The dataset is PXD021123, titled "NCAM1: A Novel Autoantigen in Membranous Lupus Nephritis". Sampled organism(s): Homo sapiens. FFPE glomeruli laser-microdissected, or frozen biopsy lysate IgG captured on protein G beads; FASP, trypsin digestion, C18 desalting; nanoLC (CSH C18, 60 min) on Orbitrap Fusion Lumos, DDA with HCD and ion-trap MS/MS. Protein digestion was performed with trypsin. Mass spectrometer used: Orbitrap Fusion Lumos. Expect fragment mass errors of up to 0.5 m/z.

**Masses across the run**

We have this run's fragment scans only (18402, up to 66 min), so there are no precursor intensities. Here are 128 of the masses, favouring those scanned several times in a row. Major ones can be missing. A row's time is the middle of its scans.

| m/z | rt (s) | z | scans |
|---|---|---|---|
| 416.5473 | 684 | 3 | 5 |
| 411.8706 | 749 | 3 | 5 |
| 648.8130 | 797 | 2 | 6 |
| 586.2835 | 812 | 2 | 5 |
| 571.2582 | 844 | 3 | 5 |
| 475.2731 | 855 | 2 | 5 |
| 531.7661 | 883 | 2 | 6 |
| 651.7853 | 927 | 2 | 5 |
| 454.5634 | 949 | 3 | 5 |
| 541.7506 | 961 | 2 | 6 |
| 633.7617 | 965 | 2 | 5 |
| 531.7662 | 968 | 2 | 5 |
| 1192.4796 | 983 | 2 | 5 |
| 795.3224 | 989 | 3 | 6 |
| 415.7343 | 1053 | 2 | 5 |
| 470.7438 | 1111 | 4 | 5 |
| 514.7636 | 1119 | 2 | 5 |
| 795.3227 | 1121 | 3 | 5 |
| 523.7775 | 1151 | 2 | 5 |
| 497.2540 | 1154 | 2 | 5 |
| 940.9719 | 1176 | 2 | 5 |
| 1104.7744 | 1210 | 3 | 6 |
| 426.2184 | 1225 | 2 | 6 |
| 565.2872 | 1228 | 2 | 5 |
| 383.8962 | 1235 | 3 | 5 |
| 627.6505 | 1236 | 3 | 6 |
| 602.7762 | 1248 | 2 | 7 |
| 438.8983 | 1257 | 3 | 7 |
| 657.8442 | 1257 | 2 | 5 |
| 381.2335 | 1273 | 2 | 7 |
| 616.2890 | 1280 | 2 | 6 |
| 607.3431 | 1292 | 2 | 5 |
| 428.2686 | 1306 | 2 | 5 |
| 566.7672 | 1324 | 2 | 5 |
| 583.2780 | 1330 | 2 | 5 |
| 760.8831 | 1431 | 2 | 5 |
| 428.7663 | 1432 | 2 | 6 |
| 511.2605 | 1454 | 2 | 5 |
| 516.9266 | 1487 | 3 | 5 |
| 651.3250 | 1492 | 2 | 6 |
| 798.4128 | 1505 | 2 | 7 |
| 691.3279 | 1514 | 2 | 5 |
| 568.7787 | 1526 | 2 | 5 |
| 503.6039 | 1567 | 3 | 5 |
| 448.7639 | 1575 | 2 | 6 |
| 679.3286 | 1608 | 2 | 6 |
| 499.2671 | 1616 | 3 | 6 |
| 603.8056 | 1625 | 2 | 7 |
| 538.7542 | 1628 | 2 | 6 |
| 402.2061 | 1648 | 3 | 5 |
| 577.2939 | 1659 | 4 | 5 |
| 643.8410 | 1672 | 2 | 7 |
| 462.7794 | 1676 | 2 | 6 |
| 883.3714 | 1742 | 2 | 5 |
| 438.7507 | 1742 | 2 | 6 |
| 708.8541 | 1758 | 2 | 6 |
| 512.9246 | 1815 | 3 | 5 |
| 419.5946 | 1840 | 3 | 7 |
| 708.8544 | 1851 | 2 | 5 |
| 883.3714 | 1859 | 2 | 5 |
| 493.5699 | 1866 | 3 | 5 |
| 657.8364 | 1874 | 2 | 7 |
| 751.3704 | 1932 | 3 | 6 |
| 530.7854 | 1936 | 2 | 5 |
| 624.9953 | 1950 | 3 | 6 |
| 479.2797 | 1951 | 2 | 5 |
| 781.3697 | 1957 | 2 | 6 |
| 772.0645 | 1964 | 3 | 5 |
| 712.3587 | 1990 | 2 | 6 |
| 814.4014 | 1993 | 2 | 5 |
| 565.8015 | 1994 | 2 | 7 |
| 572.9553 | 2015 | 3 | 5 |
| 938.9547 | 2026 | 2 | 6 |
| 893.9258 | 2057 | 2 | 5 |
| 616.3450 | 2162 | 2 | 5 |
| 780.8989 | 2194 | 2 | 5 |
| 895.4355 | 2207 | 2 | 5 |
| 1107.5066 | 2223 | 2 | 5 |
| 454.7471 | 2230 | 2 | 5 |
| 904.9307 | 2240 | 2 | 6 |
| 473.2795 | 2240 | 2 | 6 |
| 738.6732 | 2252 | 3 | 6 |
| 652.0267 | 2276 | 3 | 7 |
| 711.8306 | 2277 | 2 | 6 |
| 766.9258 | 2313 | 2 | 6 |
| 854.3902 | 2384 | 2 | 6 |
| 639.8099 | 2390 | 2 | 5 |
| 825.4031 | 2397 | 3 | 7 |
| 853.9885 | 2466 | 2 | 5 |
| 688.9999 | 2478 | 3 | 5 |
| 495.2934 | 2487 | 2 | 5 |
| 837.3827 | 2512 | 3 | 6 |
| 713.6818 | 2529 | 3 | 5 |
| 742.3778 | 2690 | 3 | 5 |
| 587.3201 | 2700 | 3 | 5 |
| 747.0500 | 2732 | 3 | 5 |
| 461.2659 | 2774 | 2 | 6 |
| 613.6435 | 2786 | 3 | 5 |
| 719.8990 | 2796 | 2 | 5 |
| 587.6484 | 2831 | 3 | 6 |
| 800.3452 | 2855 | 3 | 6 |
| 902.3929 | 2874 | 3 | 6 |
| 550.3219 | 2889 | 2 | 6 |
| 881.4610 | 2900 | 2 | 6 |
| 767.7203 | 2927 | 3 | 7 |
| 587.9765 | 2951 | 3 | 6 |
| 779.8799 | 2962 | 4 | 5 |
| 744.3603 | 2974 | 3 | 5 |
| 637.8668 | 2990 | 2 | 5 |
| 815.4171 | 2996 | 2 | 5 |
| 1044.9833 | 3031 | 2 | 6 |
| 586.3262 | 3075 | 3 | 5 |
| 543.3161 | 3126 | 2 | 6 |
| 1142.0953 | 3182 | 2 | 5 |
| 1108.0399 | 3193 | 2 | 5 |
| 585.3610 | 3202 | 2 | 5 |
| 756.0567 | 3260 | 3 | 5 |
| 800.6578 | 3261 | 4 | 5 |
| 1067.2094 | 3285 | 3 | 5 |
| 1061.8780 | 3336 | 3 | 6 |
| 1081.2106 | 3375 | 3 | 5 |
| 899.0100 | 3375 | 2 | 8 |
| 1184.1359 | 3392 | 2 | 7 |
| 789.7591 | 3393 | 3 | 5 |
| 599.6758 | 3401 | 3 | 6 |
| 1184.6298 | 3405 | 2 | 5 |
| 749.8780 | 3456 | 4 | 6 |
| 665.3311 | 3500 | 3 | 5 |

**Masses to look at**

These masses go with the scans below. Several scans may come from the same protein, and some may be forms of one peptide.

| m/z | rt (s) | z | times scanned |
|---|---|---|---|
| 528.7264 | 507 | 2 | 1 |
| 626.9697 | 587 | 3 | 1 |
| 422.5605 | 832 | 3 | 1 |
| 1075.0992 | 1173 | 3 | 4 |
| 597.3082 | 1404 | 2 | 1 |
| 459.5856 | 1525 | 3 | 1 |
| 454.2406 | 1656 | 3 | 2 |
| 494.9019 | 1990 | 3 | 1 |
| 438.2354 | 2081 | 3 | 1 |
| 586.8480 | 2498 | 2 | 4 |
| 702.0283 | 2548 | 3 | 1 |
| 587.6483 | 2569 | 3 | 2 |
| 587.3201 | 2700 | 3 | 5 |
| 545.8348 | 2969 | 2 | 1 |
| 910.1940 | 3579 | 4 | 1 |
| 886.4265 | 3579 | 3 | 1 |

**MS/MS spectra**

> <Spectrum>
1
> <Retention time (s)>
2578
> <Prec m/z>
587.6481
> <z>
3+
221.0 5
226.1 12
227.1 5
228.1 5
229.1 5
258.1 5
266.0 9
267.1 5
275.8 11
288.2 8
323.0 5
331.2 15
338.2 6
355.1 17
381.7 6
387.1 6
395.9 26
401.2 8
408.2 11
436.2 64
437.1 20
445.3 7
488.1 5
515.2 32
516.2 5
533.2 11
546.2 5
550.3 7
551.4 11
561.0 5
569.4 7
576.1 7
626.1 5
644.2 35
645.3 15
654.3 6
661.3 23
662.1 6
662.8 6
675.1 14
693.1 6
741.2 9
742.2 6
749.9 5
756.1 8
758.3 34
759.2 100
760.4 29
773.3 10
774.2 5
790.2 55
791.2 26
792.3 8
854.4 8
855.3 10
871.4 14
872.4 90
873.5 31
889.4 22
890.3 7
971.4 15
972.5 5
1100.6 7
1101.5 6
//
Best hit: HQGLPQEVLN[Deamidated]ENLLR
Match probability: 0.70
Runners-up: HQGLPQEVLNEN[Deamidated]LLR [0.20]
Protein: Alpha-S1-casein (CSN1S1, P02662, Bos taurus), a common contaminant
Fragment matches (top candidate):
266.0	b2
288.2	y2
323.0	b3
331.2	b6^2
395.9	b7^2
401.2	y3
408.2	a4
436.2	b4
437.1	b4+i
445.3	b8^2
515.2	y4
533.2	b5
644.2	y5
645.3	y5+i
654.3	y11-H2O^2
661.3	b6
662.1	b6+i
759.2	y6
760.4	y6+i
773.3	b7-NH3
774.2	b7-NH3+i
790.2	b7
791.2	b7+i
854.4	y7-H2O
871.4	b8-H2O
872.4	y7
873.5	y7+i
889.4	b8
890.3	b8+i
971.4	y8
972.5	y8+i
1100.6	y9
1101.5	y9+i

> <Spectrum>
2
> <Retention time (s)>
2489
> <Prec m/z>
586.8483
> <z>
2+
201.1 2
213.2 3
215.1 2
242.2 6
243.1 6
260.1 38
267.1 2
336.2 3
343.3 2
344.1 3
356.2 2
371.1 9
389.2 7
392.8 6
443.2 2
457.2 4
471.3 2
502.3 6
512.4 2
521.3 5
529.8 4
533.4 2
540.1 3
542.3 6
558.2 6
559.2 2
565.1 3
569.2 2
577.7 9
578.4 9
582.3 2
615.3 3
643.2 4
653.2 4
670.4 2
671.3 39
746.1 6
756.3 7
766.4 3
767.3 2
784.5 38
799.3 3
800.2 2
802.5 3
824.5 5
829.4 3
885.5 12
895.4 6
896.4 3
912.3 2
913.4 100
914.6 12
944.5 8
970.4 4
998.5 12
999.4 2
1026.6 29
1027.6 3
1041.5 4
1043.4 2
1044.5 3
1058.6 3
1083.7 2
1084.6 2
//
Best hit: RSQWGKGIIK
Match probability: 0.50
Runners-up: GSVDKALELLK [0.15]; TISAEIQGLLK [0.10]; anything else [0.25]
Fragment matches (top candidate):
242.2	y2-H2O
260.1	y2
344.1	a3
558.2	b4
559.2	b4+i
577.7	precursor-H2O^2
784.5	y7-NH3
885.5	a8
895.4	b8-H2O
913.4	b8
914.6	b8+i
998.5	y9-H2O or a9
1026.6	b9
1027.6	b9+i

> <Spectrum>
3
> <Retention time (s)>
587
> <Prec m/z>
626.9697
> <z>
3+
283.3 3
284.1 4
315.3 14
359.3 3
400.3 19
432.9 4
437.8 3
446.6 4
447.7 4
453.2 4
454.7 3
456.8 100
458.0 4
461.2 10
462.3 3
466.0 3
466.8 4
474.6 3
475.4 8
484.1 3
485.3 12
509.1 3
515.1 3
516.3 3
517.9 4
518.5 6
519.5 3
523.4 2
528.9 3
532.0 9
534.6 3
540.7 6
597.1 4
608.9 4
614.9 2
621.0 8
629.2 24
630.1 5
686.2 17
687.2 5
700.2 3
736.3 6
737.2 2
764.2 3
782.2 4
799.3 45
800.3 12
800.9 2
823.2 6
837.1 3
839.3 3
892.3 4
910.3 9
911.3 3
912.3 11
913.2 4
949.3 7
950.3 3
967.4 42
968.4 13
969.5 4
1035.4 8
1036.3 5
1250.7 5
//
Best hit: KGPP[Oxidation]GP[Oxidation]P[Oxidation]GSSGP[Oxidation]P[Oxidation]GPAGATGR
Match probability: 0.60
Runners-up: KGP[Oxidation]P[Oxidation]GPP[Oxidation]GSSGP[Oxidation]P[Oxidation]GPAGATGR [0.10]; anything else [0.30]
Protein: Collagen alpha-4(IV) chain (COL4A4, P53420), if the peptide is right
Fragment matches (top candidate):
315.3	y7^2
400.3	y9^2
453.2	b5
456.8	y10^2
461.2	y5
462.3	y5+i
484.1	b11^2
485.3	y11^2
515.1	y6-NH3
528.9	y12^2
540.7	b12^2
629.2	y7
630.1	y7+i
686.2	y8
687.2	y8+i
736.3	b8
737.2	b8+i
799.3	y9
800.3	y9+i
892.3	b10-H2O
910.3	b10
911.3	b10+i
912.3	y10
913.2	y10+i
949.3	b11-H2O
967.4	b11
968.4	b11+i

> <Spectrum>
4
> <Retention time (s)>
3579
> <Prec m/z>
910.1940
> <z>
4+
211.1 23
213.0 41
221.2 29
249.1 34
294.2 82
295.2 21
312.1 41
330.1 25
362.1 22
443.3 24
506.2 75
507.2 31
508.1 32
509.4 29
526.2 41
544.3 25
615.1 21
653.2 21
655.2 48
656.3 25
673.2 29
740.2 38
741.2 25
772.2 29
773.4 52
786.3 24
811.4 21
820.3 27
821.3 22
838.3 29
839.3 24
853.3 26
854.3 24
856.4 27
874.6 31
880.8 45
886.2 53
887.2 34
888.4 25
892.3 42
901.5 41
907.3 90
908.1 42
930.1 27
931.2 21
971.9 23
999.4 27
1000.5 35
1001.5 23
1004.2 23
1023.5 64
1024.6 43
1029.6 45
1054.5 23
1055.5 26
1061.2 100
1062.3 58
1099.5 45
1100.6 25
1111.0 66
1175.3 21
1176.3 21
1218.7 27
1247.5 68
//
Best hit: ETVLTFIDPEGSEVDM[Oxidation]VEEIDHIGIISFPDFK
Match probability: 0.99
Protein: Complement C5 (C5, P01031)
Fragment matches:
294.2	y2
312.1	b3-H2O
330.1	b3
443.3	b4
506.2	y4
507.2	y4+i
526.2	b5-H2O
544.3	b5
653.2	y5
673.2	b6-H2O
740.2	y6
786.3	b7-H2O
853.3	y7
907.3	y24^3
930.1	y16^2
1023.5	y9
1024.6	y9+i
1061.2	y18^2
1111.0	y19^2
1175.3	y20^2
1218.7	y21^2
1247.5	y22^2

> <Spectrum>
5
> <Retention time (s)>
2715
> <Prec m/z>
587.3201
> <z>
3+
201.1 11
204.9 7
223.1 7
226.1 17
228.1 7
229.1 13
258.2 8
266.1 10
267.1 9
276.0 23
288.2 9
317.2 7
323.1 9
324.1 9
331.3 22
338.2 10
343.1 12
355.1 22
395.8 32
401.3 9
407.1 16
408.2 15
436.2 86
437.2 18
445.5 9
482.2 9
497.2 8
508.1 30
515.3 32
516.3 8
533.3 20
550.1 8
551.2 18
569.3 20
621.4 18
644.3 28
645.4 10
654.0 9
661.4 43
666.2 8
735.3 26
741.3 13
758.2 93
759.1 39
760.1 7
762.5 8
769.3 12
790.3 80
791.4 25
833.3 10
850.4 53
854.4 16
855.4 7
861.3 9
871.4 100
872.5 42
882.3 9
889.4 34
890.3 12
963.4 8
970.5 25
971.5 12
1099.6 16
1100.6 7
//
Best hit: HQGLPQEVLNENLLR
Match probability: 0.99
Protein: Alpha-S1-casein (CSN1S1, P02662, Bos taurus), a common contaminant
Fragment matches:
201.1	y3^2
258.2	y4^2
266.1	b2
288.2	y2
323.1	b3
331.3	b6^2
395.8	b7^2
401.3	y3
436.2	b4 or y7^2
497.2	y4-H2O
515.3	y4
533.3	b5
644.3	y5
645.4	y5+i
654.0	y11-H2O^2
661.4	b6
758.2	y6
759.1	y6+i
790.3	b7
791.4	b7+i
871.4	y7
872.5	y7+i
889.4	b8
890.3	b8+i
970.5	y8
971.5	y8+i
1099.6	y9
1100.6	y9+i

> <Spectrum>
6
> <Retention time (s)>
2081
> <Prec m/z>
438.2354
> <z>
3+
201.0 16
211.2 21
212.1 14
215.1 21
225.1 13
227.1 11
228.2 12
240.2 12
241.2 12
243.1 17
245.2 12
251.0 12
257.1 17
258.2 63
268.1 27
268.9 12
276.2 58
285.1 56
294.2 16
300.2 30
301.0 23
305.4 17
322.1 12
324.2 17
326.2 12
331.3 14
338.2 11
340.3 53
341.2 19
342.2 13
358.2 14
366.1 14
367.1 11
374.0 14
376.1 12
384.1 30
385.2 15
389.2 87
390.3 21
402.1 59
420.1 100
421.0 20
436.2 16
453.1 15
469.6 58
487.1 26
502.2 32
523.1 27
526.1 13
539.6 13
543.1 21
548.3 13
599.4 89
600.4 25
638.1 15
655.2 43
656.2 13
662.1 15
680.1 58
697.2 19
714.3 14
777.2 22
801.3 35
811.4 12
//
Best hit: NIFHSDPLIEK
Match probability: 0.99
Protein: Complement C5 (C5, P01031)
Fragment matches:
211.2	b2-NH3
228.2	b2
276.2	y2
300.2	y5^2 or b5^2
389.2	y3
390.3	y3+i
469.6	y8^2
502.2	y4
599.4	y5
600.4	y5+i
714.3	b6 or y6
801.3	y7
811.4	b7

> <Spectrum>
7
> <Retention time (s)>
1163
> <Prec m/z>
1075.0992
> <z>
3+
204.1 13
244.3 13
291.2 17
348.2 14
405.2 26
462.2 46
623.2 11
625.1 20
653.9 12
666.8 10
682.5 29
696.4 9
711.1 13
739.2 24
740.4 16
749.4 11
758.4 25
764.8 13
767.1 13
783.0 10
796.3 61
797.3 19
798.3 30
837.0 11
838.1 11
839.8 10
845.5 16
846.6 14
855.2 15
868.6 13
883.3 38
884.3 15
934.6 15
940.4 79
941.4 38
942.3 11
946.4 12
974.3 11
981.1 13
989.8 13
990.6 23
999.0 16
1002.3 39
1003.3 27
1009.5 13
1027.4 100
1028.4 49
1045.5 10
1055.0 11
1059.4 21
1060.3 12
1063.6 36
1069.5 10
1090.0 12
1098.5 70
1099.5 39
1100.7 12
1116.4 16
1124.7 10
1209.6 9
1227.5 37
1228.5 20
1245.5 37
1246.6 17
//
Best hit: GGSGGSHGGGSGFGGESGGSYGGGEEASGSGGGYGGGSGK
Match probability: 0.99
Protein: Keratin, type I cytoskeletal 9 (KRT9, P35527) (or a close relative), a common contaminant
Fragment matches:
204.1	y2
291.2	y3
348.2	y4
405.2	y5
462.2	y6
623.2	b16^2
625.1	y7
666.8	b17^2
711.1	b10
739.2	y9
758.4	b20-H2O^2
796.3	y10
797.3	y10+i
798.3	b11
837.0	y20-H2O^2
839.8	b21-H2O^2
855.2	b12
883.3	y11
884.3	y11+i
934.6	b24^2
940.4	y12
941.4	y12+i
946.4	y23^2
989.8	y24^2 or b25-H2O^2
999.0	b25^2
1002.3	b13
1003.3	b13+i
1027.4	y13
1028.4	y13+i
1059.4	b14
1060.3	b14+i
1063.6	b26^2
1090.0	b27-H2O^2
1098.5	y14
1099.5	y14+i
1116.4	b15
1227.5	y15
1228.5	y15+i
1245.5	b16
1246.6	b16+i

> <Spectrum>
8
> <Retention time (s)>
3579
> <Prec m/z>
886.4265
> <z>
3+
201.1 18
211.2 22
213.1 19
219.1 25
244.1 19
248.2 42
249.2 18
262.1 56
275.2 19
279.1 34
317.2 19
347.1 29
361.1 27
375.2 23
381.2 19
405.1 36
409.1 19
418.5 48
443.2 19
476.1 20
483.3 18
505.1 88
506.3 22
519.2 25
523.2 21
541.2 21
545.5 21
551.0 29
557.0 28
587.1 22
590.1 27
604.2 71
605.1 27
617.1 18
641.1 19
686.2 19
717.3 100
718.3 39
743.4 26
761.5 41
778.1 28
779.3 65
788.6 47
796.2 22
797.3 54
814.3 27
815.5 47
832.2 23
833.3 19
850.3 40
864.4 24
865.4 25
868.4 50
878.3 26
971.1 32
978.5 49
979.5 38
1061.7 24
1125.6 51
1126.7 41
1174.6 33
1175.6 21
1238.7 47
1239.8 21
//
Best hit: NM[Oxidation]VDQLANC[Carbamidomethyl]EDILM[Oxidation]NFLVSAVTK
Match probability: 0.99
Protein: Exostosin-1 (EXT1, Q16394)
Fragment matches:
244.1	b2-H2O
248.2	y2
262.1	b2
347.1	y3
361.1	b3
418.5	y4
476.1	b4
505.1	y5
506.3	y5+i
604.2	b5 or y6
717.3	b6 or y7
864.4	y8
878.3	y15^2
971.1	y17^2 or b16^2
978.5	y9
979.5	y9+i
1125.6	y10
1126.7	y10+i
1238.7	y11
1239.8	y11+i

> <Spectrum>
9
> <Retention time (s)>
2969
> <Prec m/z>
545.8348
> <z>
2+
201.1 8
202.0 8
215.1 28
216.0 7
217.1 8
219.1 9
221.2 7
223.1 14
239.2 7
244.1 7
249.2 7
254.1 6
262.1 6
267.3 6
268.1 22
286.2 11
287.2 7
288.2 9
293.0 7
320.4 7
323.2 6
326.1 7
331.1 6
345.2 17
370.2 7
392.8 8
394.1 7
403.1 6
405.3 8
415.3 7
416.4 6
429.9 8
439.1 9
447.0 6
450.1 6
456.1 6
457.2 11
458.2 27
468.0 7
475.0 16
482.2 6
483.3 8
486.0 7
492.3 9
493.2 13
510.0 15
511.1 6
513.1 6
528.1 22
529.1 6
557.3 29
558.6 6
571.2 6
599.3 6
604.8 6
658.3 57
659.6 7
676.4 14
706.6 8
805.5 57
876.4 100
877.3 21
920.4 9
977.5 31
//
Best hit: LTAFTVIGIR
Match probability: 0.99
Protein: Complement C5 (C5, P01031)
Fragment matches:
215.1	b2
268.1	b3-H2O
286.2	b3
288.2	y2
345.2	y3
405.3	a4
415.3	b4-H2O
429.9	y8-H2O^2
439.1	y8^2
458.2	y4
557.3	y5
658.3	y6
805.5	y7
876.4	y8
877.3	y8+i
977.5	y9

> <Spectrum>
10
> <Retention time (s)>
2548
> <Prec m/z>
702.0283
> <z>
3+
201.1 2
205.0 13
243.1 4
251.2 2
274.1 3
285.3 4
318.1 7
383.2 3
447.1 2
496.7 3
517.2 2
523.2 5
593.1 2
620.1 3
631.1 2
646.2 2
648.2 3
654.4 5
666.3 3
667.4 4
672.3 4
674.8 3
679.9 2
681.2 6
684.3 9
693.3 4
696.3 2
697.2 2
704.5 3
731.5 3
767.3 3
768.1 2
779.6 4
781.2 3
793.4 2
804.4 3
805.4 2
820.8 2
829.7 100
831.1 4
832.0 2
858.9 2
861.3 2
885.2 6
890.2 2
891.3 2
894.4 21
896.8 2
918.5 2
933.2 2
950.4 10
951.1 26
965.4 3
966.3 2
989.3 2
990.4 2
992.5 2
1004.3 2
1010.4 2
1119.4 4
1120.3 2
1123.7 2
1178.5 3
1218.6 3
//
Best hit: GM[Oxidation]LEPVQRPDVVLMGAGYR
Match probability: 0.99
Protein: Basement membrane-specific heparan sulfate proteoglycan core protein (HSPG2, P98160)
Fragment matches:
205.0	b2
318.1	b3
447.1	b4
523.2	y5
654.4	y6
667.4	y12^2
731.5	y13^2
767.3	y7
768.1	y7+i
829.7	y15^2
894.4	y16^2
950.4	y17^2

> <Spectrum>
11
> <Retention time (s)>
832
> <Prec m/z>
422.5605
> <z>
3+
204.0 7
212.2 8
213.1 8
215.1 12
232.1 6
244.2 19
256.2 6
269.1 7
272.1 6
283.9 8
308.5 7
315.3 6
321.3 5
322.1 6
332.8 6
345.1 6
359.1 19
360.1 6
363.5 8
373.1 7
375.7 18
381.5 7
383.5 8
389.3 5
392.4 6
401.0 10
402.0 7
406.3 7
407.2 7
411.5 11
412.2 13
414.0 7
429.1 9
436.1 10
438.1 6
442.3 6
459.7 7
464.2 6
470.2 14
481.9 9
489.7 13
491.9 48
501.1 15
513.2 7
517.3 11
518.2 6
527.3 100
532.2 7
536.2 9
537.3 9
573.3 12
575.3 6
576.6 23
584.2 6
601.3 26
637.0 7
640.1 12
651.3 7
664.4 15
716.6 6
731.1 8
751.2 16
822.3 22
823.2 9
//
Best hit: IVAC[Carbamidomethyl]ASYK[Methyl]PSR
Match probability: 0.85
Runners-up: anything else [0.15]
Protein: Complement C5 (C5, P01031)
Fragment matches:
213.1	b2
359.1	y3
360.1	y3+i
383.5	b7^2
412.2	y7^2
491.9	y8^2
501.1	y4
527.3	y9^2
576.6	y10^2
584.2	b6-H2O
751.2	y6
822.3	y7
823.2	y7+i

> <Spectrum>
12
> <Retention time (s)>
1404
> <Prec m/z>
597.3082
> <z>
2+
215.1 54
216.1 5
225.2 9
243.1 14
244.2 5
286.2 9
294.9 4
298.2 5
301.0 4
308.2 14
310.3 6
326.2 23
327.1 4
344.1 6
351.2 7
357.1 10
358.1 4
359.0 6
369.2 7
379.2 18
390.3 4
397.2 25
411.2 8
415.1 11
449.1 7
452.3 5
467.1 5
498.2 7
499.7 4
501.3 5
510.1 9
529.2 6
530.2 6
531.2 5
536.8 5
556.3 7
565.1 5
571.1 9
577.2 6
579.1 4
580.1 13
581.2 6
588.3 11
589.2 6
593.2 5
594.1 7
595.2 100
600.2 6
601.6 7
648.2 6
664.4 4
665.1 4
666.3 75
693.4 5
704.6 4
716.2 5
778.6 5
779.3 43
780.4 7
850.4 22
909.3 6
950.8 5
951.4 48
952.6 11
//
Best hit: unidentified

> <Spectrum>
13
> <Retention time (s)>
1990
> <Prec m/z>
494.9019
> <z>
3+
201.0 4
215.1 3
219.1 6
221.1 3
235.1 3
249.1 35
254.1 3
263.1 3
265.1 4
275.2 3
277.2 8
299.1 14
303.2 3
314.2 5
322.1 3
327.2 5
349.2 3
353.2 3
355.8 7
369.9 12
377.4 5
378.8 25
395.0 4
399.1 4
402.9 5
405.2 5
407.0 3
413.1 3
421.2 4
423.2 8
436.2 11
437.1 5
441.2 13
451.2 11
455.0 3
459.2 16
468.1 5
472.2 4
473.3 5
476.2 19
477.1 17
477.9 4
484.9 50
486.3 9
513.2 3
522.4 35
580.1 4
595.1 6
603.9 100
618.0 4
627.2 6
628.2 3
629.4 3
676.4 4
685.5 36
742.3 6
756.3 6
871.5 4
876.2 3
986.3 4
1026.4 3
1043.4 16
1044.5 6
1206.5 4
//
Best hit: LYYGDDEK[Methyl]YFR
Match probability: 0.90
Protein: Complement component C8 alpha chain (C8A, P07357)
Fragment matches:
249.1	a2
277.2	b2
322.1	y2
369.9	y5-H2O^2 or y5-NH3^2
378.8	y5^2
436.2	y6^2
451.2	y10-H2O^3
468.1	y3-NH3
484.9	y3
522.4	y8^2
603.9	y9^2
627.2	y4
685.5	y10^2
756.3	y5
871.5	y6
986.3	y7
1043.4	y8
1044.5	y8+i
1206.5	y9

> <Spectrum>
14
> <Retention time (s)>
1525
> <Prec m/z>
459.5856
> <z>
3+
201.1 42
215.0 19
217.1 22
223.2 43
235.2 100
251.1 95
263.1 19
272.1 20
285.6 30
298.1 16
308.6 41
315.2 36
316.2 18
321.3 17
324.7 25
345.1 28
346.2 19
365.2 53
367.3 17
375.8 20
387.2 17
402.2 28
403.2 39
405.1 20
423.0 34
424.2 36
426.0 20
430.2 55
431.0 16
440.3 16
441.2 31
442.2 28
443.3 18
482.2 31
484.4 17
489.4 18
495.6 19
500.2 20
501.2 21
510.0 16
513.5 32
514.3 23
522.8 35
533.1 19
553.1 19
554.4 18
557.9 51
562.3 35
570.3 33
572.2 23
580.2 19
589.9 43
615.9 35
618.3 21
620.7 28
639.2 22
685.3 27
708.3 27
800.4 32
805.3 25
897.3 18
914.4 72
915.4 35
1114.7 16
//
Best hit: VYSLNDDLK[Methyl]PAK
Match probability: 0.80
Runners-up: VYSLNDD[Methyl]LKPAK [0.05]; anything else [0.15]
Protein: Complement C5 (C5, P01031)
Fragment matches (top candidate):
235.2	a2
263.1	b2
285.6	y5^2
298.1	y3-NH3
315.2	y3
440.3	y4-NH3
557.9	y10^2
570.3	y5
580.2	b10^2
615.9	b11^2
639.2	y11^2
685.3	y6
800.4	y7
914.4	y8
915.4	y8+i

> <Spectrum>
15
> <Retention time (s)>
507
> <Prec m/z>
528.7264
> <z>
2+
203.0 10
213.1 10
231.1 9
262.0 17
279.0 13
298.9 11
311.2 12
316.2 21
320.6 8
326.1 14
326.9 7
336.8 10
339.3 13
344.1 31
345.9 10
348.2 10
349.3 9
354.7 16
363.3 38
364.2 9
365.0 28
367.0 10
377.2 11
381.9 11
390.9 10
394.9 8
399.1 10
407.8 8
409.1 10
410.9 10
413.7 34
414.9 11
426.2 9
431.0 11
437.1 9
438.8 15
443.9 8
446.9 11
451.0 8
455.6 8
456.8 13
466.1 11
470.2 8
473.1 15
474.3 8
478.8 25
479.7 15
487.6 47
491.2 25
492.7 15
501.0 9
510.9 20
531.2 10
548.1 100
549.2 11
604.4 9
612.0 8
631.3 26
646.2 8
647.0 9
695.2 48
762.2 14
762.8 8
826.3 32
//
Best hit: ETMM[Oxidation]GQTSR
Match probability: 0.99
Protein: Exostosin-1 (EXT1, Q16394)
Fragment matches:
203.0	a2
213.1	b2-H2O
231.1	b2
262.0	y2
344.1	b3-H2O
363.3	y3
364.2	y3+i
413.7	y7^2
491.2	y4
548.1	y5
549.2	y5+i
695.2	y6
826.3	y7

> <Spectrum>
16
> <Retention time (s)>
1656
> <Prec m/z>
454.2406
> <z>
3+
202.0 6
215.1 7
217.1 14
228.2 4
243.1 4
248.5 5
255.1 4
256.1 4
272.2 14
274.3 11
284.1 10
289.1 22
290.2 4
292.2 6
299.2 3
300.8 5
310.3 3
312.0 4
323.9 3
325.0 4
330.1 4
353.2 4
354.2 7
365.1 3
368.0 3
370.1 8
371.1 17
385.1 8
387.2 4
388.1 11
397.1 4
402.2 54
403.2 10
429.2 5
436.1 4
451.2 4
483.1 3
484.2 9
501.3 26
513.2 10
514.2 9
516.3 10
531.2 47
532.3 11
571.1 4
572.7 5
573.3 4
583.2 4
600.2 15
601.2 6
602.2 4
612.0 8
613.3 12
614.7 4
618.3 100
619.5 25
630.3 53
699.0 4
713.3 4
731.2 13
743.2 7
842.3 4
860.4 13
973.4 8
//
Best hit: SQEGVELEKSVR
Match probability: 0.98
Protein: Shiftless antiviral inhibitor of ribosomal frameshifting protein (SHFL, Q9NUL5)
Fragment matches:
274.3	y2
385.1	b4-NH3
402.2	b4
403.2	b4+i
484.2	b5-NH3
501.3	b5
573.3	y10^2
613.3	b6-NH3
618.3	y5
619.5	y5+i
630.3	b6
860.4	y7

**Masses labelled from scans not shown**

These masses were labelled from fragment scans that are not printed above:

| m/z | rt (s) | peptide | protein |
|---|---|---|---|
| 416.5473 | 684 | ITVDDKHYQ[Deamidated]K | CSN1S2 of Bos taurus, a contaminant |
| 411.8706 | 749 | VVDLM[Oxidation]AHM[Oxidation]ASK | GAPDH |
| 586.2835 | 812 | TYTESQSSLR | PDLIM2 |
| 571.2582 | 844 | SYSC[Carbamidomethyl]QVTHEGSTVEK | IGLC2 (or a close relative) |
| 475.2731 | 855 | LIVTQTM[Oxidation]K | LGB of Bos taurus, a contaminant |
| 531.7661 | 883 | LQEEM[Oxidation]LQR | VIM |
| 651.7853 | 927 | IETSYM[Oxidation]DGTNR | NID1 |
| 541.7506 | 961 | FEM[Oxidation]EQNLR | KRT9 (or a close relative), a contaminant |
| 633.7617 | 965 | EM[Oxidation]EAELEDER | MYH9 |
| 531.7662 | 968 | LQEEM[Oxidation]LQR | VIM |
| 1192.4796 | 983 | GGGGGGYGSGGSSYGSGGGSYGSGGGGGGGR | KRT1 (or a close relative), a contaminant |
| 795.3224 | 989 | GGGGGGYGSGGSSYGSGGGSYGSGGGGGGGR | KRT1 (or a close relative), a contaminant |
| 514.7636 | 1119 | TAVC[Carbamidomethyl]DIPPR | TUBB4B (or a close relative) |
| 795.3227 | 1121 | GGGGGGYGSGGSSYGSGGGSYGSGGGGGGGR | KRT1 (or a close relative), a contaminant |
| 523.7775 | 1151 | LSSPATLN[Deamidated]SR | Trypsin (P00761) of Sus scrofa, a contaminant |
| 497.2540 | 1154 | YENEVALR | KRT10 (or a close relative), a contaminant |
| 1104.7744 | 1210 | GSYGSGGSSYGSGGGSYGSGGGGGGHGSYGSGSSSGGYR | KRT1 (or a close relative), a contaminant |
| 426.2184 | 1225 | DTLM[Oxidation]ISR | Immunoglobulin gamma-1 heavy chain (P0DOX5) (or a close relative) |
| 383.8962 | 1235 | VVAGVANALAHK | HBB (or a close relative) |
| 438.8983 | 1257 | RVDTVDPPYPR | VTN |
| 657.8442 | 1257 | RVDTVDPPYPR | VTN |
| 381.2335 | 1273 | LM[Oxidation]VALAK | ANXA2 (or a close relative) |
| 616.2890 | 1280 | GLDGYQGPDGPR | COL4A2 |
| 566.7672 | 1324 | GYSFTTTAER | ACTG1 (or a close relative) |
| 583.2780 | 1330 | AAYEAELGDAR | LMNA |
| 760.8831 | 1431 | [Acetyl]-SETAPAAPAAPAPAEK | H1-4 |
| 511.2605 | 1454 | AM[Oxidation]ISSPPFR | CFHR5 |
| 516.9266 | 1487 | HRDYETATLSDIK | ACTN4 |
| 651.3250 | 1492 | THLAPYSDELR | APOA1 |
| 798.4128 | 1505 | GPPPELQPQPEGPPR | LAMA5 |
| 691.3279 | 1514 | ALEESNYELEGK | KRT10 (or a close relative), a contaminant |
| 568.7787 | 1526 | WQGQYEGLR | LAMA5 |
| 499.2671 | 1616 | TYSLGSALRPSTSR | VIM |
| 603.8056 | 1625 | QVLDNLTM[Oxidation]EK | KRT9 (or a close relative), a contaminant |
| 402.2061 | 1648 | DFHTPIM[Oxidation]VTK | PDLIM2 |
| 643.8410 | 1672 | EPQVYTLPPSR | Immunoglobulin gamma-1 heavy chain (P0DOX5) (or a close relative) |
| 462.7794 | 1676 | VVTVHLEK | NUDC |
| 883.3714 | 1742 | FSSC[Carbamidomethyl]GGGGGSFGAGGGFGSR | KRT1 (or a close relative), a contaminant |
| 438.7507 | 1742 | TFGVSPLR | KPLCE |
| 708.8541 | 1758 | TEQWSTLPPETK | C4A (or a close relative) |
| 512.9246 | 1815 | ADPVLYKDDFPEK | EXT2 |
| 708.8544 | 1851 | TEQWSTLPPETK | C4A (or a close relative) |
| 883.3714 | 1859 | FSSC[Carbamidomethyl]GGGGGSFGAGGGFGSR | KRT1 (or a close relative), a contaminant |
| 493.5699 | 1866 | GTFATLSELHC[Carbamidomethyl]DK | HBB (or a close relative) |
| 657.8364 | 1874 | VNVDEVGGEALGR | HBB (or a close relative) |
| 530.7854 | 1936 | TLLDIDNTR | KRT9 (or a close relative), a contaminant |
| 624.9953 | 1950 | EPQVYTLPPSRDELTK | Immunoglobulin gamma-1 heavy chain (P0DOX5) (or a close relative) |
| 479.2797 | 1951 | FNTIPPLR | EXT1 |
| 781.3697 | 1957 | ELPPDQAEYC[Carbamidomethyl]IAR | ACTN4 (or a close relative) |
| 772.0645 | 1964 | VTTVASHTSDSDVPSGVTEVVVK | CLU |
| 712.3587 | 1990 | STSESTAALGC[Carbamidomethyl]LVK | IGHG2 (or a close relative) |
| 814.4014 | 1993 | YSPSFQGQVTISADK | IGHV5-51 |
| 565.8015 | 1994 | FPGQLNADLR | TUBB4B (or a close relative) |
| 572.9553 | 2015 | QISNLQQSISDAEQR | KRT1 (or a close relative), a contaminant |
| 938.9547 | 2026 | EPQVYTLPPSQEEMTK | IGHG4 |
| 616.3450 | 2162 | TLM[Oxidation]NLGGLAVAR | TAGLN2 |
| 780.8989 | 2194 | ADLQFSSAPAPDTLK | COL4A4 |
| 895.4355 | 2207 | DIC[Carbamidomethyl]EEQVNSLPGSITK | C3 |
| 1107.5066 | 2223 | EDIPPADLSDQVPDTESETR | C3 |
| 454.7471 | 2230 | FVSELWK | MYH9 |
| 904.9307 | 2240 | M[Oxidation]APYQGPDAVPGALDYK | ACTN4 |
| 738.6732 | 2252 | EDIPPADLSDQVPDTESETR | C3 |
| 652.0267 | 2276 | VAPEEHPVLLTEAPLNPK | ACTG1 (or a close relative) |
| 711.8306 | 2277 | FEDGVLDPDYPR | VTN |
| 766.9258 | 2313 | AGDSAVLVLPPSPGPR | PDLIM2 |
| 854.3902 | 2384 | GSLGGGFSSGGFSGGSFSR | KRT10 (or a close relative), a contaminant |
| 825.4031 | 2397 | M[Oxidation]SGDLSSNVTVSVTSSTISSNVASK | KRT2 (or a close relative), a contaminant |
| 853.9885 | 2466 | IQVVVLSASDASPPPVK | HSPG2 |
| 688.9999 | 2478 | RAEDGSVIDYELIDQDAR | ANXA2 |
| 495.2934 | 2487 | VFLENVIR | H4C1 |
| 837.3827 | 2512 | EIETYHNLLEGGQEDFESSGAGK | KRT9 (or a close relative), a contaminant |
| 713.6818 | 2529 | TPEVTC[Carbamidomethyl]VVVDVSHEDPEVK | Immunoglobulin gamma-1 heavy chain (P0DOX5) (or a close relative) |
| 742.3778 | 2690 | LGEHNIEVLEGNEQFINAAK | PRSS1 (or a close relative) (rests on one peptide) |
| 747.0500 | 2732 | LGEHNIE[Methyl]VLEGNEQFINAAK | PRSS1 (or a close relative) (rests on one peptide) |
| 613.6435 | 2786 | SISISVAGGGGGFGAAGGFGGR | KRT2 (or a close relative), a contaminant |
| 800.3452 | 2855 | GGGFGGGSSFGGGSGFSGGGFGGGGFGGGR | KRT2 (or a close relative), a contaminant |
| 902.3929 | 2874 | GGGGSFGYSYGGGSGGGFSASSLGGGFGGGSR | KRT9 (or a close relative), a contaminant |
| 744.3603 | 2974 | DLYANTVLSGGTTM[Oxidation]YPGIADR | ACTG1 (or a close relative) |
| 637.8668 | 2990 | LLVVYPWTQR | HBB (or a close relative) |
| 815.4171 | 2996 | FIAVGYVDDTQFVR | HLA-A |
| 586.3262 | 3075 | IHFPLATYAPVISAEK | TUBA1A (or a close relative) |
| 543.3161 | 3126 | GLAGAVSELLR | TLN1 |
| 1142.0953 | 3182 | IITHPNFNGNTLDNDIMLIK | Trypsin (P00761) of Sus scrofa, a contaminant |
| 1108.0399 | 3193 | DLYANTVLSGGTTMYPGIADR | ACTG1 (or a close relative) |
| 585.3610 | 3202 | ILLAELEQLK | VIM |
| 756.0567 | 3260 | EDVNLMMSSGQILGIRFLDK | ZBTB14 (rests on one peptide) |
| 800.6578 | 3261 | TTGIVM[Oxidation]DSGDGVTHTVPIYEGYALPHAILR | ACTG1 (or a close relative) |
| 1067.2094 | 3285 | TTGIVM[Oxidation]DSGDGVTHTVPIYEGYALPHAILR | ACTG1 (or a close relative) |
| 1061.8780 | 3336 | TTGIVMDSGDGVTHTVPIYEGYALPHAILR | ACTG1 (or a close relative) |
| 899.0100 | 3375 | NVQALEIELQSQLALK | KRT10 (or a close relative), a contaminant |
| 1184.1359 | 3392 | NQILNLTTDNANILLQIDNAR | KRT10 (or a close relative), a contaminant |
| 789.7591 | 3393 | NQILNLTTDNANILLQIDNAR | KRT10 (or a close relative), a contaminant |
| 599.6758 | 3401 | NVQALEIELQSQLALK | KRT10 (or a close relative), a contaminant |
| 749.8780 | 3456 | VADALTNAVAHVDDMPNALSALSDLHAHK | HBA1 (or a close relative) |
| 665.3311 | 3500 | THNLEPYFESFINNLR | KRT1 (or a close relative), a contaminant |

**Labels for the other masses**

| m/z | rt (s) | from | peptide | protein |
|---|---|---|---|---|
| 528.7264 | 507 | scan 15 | ETMM[Oxidation]GQTSR | EXT1 |
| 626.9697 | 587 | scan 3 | KGPP[Oxidation]GP[Oxidation]P[Oxidation]GSSGP[Oxidation]P[Oxidation]GPAGATGR (uncertain) | COL4A4, if the peptide is right |
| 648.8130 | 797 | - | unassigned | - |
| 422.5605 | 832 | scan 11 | IVAC[Carbamidomethyl]ASYK[Methyl]PSR | C5 |
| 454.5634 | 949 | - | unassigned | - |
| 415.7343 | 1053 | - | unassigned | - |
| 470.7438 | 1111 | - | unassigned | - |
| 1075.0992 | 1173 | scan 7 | GGSGGSHGGGSGFGGESGGSYGGGEEASGSGGGYGGGSGK | KRT9 (or a close relative), a contaminant |
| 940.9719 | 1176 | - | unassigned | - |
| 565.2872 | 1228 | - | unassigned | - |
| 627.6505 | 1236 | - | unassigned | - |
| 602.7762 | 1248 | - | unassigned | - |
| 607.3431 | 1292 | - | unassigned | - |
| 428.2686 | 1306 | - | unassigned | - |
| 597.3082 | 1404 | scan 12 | unassigned | - |
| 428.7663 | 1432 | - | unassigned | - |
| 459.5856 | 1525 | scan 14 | VYSLNDDLK[Methyl]PAK (site uncertain) | C5 |
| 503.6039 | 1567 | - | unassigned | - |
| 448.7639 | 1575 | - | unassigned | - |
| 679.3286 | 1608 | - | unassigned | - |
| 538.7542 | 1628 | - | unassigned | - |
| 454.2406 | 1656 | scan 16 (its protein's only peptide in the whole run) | SQEGVELEKSVR | SHFL (rests on one peptide) |
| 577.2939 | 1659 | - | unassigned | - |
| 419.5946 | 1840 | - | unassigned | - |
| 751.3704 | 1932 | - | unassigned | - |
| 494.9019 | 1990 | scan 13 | LYYGDDEK[Methyl]YFR | C8A |
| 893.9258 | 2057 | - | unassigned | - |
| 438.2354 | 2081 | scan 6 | NIFHSDPLIEK | C5 |
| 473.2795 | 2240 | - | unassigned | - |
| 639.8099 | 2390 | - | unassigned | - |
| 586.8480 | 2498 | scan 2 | RSQWGKGIIK (uncertain) | - |
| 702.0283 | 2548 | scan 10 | GM[Oxidation]LEPVQRPDVVLMGAGYR | HSPG2 |
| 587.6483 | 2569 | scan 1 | HQGLPQEVLN[Deamidated]ENLLR (site uncertain) | CSN1S1 of Bos taurus, a contaminant |
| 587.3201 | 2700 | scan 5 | HQGLPQEVLNENLLR | CSN1S1 of Bos taurus, a contaminant |
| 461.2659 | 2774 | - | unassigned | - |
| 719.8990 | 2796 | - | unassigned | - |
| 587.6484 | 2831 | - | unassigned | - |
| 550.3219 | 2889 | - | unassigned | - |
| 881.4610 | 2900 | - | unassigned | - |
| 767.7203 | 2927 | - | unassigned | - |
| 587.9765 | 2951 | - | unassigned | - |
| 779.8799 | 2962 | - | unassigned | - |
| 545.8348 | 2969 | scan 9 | LTAFTVIGIR | C5 |
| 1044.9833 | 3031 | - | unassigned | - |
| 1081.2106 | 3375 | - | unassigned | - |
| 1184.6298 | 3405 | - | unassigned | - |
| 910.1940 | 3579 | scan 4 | ETVLTFIDPEGSEVDM[Oxidation]VEEIDHIGIISFPDFK | C5 |
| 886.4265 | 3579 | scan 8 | NM[Oxidation]VDQLANC[Carbamidomethyl]EDILM[Oxidation]NFLVSAVTK | EXT1 |

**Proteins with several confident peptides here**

- Scans 4, 6, 9, 11 and 14: 5 peptides of Complement C5 (C5, P01031). These scans cover residues 145-156, 158-189, 1032-1042, 1144-1153 and 1402-1412 of its 1676 residues.
- Scans 8 and 15: 2 peptides of Exostosin-1 (EXT1, Q16394). These scans cover residues 644-666 and 680-688 of its 746 residues.